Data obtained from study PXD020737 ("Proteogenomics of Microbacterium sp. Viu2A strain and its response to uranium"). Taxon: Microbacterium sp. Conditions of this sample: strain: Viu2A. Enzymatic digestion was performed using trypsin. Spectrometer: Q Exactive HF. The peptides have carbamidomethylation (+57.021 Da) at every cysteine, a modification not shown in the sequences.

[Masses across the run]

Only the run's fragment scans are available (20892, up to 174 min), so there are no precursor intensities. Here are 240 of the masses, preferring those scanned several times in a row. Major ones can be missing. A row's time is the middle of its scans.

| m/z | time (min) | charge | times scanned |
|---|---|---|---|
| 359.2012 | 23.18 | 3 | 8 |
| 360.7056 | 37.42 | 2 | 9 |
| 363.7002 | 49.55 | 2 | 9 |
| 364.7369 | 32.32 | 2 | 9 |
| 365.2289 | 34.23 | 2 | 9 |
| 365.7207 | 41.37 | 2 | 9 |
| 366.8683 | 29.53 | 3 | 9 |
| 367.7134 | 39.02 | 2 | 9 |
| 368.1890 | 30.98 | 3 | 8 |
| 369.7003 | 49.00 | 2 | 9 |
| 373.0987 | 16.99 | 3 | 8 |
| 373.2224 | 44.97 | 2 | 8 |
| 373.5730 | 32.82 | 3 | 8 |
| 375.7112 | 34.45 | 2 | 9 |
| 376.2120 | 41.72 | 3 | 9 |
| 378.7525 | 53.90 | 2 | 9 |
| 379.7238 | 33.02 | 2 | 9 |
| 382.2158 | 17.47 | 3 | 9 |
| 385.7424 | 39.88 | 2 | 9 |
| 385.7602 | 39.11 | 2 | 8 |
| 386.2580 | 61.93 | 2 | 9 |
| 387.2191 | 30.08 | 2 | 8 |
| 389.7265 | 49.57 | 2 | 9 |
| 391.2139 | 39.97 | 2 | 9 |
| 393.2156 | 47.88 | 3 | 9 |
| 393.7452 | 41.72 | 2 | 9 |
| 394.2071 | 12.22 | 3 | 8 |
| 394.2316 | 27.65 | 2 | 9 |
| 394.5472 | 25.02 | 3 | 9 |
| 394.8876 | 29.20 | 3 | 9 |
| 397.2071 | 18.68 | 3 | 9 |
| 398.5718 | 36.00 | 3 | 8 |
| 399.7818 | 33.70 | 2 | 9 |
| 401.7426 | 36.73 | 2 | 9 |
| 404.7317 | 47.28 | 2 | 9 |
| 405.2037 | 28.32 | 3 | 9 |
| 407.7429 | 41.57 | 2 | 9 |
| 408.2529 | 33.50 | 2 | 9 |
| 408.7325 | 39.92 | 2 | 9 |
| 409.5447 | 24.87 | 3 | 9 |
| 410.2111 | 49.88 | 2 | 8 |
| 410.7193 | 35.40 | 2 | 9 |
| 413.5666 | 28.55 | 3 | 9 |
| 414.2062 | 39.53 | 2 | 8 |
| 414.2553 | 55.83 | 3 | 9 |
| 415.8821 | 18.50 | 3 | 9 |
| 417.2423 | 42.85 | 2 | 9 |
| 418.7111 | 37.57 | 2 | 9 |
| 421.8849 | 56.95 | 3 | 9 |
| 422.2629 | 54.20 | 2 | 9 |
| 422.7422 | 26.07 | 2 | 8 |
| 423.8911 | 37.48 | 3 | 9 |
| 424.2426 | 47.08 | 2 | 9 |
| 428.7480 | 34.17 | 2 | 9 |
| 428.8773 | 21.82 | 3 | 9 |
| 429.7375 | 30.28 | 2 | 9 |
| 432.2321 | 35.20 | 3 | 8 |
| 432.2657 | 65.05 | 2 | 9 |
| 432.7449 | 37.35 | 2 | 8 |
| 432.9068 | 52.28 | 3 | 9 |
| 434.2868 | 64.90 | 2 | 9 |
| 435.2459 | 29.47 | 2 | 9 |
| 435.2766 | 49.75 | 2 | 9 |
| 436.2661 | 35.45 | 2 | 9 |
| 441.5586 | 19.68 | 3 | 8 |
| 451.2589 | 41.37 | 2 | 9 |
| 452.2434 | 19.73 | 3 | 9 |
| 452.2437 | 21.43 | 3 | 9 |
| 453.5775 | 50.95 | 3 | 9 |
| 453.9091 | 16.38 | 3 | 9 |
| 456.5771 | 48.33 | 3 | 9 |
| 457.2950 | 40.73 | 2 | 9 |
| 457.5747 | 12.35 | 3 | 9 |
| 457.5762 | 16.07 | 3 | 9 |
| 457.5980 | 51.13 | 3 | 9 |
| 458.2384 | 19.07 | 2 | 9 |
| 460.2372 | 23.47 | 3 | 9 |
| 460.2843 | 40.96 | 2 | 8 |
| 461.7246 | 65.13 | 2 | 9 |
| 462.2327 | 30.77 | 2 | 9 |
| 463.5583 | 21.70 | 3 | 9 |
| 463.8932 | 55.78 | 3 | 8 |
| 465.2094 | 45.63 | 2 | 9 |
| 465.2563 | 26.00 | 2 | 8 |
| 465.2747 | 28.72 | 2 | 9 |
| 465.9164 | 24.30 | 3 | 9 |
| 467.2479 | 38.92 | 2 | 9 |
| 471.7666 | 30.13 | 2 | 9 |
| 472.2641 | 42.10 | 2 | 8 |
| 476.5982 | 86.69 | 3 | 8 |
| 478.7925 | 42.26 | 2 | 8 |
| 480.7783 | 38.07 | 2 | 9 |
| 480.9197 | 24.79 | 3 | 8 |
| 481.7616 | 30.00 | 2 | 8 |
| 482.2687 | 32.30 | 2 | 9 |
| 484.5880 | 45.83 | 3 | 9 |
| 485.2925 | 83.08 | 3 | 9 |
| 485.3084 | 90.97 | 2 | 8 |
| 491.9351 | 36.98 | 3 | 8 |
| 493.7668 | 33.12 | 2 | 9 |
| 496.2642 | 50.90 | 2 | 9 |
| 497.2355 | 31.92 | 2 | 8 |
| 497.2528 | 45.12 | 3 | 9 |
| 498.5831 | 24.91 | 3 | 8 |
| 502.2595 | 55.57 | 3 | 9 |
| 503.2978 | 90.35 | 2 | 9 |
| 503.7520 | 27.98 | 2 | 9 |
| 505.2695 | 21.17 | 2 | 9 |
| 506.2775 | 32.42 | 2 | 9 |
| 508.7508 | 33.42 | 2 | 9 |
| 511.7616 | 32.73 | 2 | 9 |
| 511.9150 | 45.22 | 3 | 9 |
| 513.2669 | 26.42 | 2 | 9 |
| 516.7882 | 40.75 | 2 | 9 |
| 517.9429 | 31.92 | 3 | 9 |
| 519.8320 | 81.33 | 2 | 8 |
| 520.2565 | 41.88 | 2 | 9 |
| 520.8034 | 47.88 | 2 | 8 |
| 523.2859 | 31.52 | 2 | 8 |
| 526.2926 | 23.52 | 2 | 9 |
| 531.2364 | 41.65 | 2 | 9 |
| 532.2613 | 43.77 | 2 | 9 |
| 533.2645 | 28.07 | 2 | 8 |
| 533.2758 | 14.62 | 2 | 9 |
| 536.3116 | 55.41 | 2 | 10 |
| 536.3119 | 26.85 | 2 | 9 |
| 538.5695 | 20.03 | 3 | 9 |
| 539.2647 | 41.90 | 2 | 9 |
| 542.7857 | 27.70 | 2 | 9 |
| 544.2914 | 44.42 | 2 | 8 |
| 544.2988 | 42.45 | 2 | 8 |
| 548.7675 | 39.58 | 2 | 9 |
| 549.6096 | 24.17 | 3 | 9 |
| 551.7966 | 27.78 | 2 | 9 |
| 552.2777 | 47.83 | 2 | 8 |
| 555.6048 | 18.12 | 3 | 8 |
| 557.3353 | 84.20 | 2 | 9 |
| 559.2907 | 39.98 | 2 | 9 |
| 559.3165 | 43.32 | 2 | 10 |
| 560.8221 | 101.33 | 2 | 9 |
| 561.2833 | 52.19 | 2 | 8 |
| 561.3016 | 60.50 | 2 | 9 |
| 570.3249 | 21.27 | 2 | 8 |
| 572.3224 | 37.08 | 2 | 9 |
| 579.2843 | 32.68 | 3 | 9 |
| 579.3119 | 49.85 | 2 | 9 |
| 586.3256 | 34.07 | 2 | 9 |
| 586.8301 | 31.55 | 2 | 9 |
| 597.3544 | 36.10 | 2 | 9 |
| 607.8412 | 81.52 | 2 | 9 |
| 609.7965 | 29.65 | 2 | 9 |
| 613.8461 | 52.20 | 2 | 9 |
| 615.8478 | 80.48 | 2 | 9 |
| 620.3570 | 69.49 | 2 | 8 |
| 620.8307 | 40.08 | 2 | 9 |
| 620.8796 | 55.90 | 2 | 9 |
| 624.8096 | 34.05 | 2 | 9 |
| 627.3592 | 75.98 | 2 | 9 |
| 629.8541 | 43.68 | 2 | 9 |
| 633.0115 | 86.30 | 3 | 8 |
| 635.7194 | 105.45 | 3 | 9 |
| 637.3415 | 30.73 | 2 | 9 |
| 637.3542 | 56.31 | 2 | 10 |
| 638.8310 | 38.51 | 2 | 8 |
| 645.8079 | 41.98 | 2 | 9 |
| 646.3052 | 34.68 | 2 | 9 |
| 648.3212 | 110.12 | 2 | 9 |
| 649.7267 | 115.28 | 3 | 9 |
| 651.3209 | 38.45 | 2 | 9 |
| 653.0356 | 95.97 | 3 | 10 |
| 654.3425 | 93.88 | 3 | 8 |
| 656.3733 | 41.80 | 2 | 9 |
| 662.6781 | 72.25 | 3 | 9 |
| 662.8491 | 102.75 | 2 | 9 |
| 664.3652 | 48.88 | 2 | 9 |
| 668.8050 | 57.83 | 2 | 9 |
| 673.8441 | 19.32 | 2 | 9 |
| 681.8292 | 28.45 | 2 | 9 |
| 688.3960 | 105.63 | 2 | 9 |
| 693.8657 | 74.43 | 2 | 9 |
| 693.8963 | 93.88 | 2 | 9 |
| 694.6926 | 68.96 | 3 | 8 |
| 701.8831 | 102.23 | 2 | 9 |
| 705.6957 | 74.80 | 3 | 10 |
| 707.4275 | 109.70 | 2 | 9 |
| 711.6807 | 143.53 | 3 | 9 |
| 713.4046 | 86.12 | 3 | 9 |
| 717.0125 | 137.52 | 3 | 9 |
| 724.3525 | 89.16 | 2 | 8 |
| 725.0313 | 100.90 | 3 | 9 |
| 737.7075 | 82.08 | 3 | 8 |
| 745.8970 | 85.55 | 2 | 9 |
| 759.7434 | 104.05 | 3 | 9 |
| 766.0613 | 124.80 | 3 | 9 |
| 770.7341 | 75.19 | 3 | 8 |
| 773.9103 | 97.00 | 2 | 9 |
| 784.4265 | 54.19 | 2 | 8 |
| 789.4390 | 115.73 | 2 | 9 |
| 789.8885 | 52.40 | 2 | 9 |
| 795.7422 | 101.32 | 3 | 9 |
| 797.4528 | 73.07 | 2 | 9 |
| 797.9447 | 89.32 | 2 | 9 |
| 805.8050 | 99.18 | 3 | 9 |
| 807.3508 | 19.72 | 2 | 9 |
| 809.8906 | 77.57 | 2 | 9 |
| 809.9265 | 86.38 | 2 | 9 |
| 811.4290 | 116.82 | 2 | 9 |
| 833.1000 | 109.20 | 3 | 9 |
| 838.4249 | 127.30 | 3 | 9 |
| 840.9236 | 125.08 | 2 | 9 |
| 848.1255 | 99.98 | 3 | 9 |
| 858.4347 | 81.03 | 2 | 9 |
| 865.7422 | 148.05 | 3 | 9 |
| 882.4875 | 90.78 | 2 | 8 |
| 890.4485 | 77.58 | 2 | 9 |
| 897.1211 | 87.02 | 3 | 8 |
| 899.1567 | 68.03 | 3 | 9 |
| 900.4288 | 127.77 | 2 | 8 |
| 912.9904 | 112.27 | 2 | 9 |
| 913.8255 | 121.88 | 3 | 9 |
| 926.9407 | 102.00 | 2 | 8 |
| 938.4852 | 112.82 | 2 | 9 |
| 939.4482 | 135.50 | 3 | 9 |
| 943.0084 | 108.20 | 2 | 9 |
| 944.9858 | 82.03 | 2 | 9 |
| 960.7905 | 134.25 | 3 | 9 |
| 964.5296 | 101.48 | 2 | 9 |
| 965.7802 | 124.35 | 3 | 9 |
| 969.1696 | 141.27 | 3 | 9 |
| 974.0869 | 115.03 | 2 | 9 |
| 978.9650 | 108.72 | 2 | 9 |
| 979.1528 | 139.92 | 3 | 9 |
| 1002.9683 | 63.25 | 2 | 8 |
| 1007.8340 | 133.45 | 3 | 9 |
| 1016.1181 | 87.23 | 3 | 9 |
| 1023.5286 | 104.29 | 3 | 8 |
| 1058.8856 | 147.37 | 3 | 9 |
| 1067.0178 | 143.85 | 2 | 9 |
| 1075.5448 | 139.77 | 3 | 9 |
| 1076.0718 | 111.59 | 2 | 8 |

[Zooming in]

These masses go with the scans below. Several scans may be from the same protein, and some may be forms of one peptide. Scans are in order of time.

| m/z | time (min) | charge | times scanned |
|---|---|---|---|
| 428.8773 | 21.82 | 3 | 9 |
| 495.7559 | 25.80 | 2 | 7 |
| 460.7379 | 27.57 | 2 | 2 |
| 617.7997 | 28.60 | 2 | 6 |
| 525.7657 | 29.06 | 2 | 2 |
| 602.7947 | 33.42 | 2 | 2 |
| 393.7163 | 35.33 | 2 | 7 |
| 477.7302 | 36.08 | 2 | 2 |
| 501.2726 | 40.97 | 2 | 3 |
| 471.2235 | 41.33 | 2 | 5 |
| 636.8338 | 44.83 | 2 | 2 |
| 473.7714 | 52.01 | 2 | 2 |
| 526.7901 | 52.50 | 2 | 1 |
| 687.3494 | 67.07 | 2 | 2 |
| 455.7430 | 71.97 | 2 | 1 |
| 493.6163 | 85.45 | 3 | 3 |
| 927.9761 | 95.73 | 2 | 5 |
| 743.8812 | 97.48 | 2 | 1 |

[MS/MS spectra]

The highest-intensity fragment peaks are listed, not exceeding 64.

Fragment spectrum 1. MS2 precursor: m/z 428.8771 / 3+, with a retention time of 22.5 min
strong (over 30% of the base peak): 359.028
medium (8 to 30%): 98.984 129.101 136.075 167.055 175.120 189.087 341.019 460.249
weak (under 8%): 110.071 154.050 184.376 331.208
Assignment: DTAGGGPATPEGVR
Confidence in the match: 0.60
Not ruled out: none close
Peaks accounted for: 175.12 -> y1; 189.09 -> a2; 331.21 -> y3; 460.25 -> y4

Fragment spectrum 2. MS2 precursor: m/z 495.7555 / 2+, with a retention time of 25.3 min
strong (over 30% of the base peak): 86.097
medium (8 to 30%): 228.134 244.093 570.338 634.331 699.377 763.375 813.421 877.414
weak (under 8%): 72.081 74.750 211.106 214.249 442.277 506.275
Assignment: INEGAAM(ox)IR
Confidence in the match: 0.99
Not ruled out: none close
Peaks accounted for: 86.10 -> imm L/I; 211.11 -> b2-NH3; 228.13 -> b2; 244.09 -> int. NE; 442.28 -> y4-CH4SO; 506.28 -> y4; 570.34 -> y6-CH4SO; 634.33 -> y6; 699.38 -> y7-CH4SO; 763.38 -> y7; 813.42 -> y8-CH4SO; 877.41 -> y8

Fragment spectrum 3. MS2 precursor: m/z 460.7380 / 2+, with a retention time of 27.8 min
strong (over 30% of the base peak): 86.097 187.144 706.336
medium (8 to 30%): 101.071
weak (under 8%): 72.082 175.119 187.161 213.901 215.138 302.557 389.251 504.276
Assignment: TISDDTIR
Confidence in the match: 0.85
Not ruled out: none close
Peaks accounted for: 86.10 -> imm L/I; 175.12 -> y1; 187.14 -> a2; 215.14 -> b2; 389.25 -> y3; 504.28 -> y4; 706.34 -> y6

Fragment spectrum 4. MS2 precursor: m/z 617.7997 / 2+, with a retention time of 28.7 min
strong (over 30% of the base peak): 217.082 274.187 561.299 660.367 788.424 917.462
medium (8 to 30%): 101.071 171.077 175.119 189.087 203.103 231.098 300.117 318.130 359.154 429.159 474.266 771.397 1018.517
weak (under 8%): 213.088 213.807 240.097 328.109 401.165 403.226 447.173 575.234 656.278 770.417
Assignment: DTTAQVSLDER
Confidence in the match: 0.90
Not ruled out: none close
Peaks accounted for: 101.07 -> imm Q; 175.12 -> y1; 189.09 -> a2; 217.08 -> b2; 300.12 -> b3-H2O; 318.13 -> b3; 917.46 -> y8; 1018.52 -> y9

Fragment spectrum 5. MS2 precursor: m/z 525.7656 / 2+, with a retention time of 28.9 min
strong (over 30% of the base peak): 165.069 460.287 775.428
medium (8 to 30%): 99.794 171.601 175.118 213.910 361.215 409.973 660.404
Assignment: M(ox)QDTVVSVR
Confidence in the match: 0.99
Not ruled out: none close
Peaks accounted for: 175.12 -> y1; 361.22 -> y3; 460.29 -> y4; 660.40 -> y6; 775.43 -> y7

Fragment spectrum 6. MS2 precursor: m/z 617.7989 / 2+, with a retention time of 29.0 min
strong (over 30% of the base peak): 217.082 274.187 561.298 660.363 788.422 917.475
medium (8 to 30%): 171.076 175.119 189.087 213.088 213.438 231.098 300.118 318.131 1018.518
The same precursor as scan 4 and at about the same time. The peaks in common include scan 4's b2, b3, y1, y8 and y9.
Assignment: DTTAQVSLDER
Confidence in the match: 0.90
Not ruled out: none close
Peaks accounted for: 175.12 -> y1; 189.09 -> a2; 217.08 -> b2; 300.12 -> b3-H2O; 318.13 -> b3; 917.48 -> y8; 1018.52 -> y9

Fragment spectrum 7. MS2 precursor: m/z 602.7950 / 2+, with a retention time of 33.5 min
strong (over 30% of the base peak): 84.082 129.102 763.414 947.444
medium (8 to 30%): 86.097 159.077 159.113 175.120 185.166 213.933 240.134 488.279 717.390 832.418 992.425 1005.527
Assignment: ASVDDTQALER
Confidence in the match: 0.99
Not ruled out: none close
Peaks accounted for: 86.10 -> imm L/I; 159.08 -> b2; 175.12 -> y1; 240.13 -> b3-H2O; 488.28 -> y4; 717.39 -> y6; 832.42 -> y7; 947.44 -> y8

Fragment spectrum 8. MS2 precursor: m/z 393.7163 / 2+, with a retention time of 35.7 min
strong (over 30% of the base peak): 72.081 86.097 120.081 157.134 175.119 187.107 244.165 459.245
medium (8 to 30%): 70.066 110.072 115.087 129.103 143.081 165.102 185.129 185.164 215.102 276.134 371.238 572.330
Assignment: unknown

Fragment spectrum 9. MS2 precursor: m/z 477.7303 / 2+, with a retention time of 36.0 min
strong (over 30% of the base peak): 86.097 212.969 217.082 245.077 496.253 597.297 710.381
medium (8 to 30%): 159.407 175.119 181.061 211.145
Assignment: DEITSAYR
Confidence in the match: 0.99
Not ruled out: none close
Peaks accounted for: 86.10 -> imm L/I; 175.12 -> y1; 217.08 -> a2; 245.08 -> b2; 496.25 -> y4; 597.30 -> y5; 710.38 -> y6

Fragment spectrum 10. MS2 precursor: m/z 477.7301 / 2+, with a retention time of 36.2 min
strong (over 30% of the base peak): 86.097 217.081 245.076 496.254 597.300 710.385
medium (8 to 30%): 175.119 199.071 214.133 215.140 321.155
The same precursor as scan 9 and at about the same time. Recurring here: scan 9's b2, y1, y4, y5 and y6.
Assignment: DEITSAYR
Confidence in the match: 0.99
Not ruled out: none close
Peaks accounted for: 86.10 -> imm L/I; 175.12 -> y1; 215.14 -> int. IT; 217.08 -> a2; 245.08 -> b2; 321.16 -> y2-NH3; 496.25 -> y4; 597.30 -> y5; 710.39 -> y6

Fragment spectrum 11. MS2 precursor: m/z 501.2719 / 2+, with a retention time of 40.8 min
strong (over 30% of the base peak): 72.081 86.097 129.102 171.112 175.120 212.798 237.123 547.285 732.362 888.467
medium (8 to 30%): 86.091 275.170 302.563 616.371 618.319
Assignment: IGVNAGSLDR
Confidence in the match: 0.99
Not ruled out: none close
Peaks accounted for: 72.08 -> imm V; 86.10 -> imm L/I; 171.11 -> b2; 175.12 -> y1; 547.29 -> y5; 618.32 -> y6; 732.36 -> y7; 888.47 -> y9

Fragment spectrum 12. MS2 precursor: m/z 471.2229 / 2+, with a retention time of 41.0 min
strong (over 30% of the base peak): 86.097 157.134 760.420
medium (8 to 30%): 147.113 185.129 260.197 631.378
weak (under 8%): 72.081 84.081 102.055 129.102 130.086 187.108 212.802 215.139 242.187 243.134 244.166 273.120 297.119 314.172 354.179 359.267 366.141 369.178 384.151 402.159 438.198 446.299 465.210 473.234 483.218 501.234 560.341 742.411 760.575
Assignment: no reliable match

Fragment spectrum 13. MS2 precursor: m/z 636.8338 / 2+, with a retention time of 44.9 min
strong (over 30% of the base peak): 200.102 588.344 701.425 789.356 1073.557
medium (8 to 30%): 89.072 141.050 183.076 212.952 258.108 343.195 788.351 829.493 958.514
Assignment: AQDEQITQLAR
Confidence in the match: 0.99
Not ruled out: none close
Peaks accounted for: 183.08 -> b2-NH3; 200.10 -> b2; 258.11 -> int. EQ; 343.20 -> int. QIT; 588.34 -> y5; 701.43 -> y6; 829.49 -> y7; 958.51 -> y8; 1073.56 -> y9

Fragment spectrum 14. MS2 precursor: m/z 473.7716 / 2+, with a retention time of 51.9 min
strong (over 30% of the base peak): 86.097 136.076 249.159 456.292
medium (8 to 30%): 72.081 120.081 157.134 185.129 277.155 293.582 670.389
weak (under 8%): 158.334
Assignment: IYVDPAIR
Confidence in the match: 0.90
Not ruled out: none close
Peaks accounted for: 72.08 -> imm V; 86.10 -> imm L/I; 136.08 -> imm Y; 157.13 -> int. AI-CO; 185.13 -> int. AI; 249.16 -> a2; 277.16 -> b2; 456.29 -> y4; 670.39 -> y6

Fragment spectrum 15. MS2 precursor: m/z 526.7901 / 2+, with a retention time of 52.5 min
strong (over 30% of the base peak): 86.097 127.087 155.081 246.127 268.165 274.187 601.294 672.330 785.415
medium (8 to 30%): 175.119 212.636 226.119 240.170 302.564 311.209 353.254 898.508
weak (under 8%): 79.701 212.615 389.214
Assignment: GPLIAPDDVR
Confidence in the match: 0.99
Not ruled out: none close
Peaks accounted for: 86.10 -> imm L/I; 127.09 -> a2; 155.08 -> b2; 175.12 -> y1; 240.17 -> a3; 268.17 -> b3; 274.19 -> y2; 389.21 -> y3; 601.29 -> y5; 672.33 -> y6; 785.42 -> y7

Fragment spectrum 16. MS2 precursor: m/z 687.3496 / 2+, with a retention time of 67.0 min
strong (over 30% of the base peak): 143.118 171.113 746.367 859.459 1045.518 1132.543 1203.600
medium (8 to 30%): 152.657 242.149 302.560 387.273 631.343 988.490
Assignment: GLASGEIDEDIVR
Confidence in the match: 0.99
Not ruled out: none close
Peaks accounted for: 143.12 -> a2; 171.11 -> b2; 242.15 -> b3; 387.27 -> y3; 631.34 -> y5; 746.37 -> y6; 859.46 -> y7; 988.49 -> y8; 1045.52 -> y9; 1132.54 -> y10; 1203.60 -> y11

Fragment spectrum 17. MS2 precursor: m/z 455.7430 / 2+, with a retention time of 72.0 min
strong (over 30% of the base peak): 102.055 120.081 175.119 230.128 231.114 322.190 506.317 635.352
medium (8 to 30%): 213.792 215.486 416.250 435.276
Assignment: QFEALFR
Confidence in the match: 0.99
Not ruled out: none close
Peaks accounted for: 102.06 -> imm E; 120.08 -> imm F; 175.12 -> y1; 322.19 -> y2; 435.28 -> y3; 506.32 -> y4; 635.35 -> y5

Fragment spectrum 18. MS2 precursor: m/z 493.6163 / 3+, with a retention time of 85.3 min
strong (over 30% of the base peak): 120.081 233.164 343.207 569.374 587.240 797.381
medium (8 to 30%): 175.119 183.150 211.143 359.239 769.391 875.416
Assignment: RDDEAPLIPILAR
Confidence in the match: 0.90
Not ruled out: none close
Peaks accounted for: 175.12 -> y1; 183.15 -> int. PL-CO; 211.14 -> int. PL; 359.24 -> y3; 569.37 -> y5; 587.24 -> b5; 797.38 -> b7

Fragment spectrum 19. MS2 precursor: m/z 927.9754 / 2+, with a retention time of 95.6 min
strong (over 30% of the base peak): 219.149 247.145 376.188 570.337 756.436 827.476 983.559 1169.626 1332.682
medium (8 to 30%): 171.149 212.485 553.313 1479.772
Assignment: FVEFYGEGVASVPLANR
Confidence in the match: 0.99
Not ruled out: none close
Peaks accounted for: 219.15 -> a2; 247.15 -> b2; 376.19 -> b3; 553.31 -> y5-NH3; 570.34 -> y5; 756.44 -> y7; 827.48 -> y8; 983.56 -> y10; 1169.63 -> y12; 1332.68 -> y13; 1479.77 -> y14

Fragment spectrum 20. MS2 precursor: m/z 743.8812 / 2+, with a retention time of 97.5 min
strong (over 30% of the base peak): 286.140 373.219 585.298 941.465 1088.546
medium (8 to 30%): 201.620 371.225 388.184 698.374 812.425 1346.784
Assignment: LGDLFENLPDPTR
Confidence in the match: 0.99
Not ruled out: none close
Peaks accounted for: 286.14 -> b3; 373.22 -> y3; 585.30 -> y5; 698.37 -> y6; 812.43 -> y7; 941.47 -> y8; 1088.55 -> y9

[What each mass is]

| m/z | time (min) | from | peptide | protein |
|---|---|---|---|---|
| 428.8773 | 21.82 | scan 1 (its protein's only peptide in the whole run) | DTAGGGPATPEGVR (uncertain) | Uncharacterized protein (A0A4Y3QNK1), if the peptide is right (rests on one peptide) |
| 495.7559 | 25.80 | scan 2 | INEGAAM(ox)IR | pdxS |
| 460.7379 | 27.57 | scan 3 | TISDDTIR | valS |
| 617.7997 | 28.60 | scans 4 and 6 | DTTAQVSLDER | Uncharacterized protein (A0A4Y3QKN4) |
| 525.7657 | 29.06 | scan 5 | M(ox)QDTVVSVR | UPF0182 protein F6W70_05645 (A0AAD3ZZE3) |
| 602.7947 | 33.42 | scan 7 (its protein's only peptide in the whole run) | ASVDDTQALER | Mechanosensitive ion channel (A0AAD4A017) (rests on one peptide) |
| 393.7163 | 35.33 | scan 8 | unknown | - |
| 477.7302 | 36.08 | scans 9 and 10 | DEITSAYR | Class I SAM-dependent methyltransferase (A0AAJ5SHE0) |
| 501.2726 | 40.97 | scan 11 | IGVNAGSLDR | ispG |
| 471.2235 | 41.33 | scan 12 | unknown | - |
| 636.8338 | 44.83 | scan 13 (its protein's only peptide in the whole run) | AQDEQITQLAR | DUF2304 domain-containing protein (A0ACD4B347) (rests on one peptide) |
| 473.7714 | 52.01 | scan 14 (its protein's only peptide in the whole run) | IYVDPAIR | Hypothetical MoxR-like ATPase (A0A4Y4B2X2) (rests on one peptide) |
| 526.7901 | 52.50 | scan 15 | GPLIAPDDVR | pdxY |
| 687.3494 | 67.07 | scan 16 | GLASGEIDEDIVR | DEAD/DEAH box helicase (A0A4Y4B7R8) |
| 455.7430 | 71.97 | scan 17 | QFEALFR | valS |
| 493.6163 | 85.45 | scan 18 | RDDEAPLIPILAR | DEAD/DEAH box helicase (A0A4Y4B7R8) |
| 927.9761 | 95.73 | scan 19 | FVEFYGEGVASVPLANR | Aconitate hydratase A (A0AAD3X587) |
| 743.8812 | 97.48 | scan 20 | LGDLFENLPDPTR | mltG |

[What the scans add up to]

- Scans 3 and 17: 2 peptides of Valine--tRNA ligase (valS, A0AAD3X5E4, Microbacterium maritypicum). These scans cover residues 162-168 and 182-189 of its 871 residues.
- Scans 16 and 18: 2 peptides of DEAD/DEAH box helicase (F6W70_06750, A0A4Y4B7R8, Microbacterium maritypicum). These scans cover residues 17-29 and 495-507 of its 714 residues.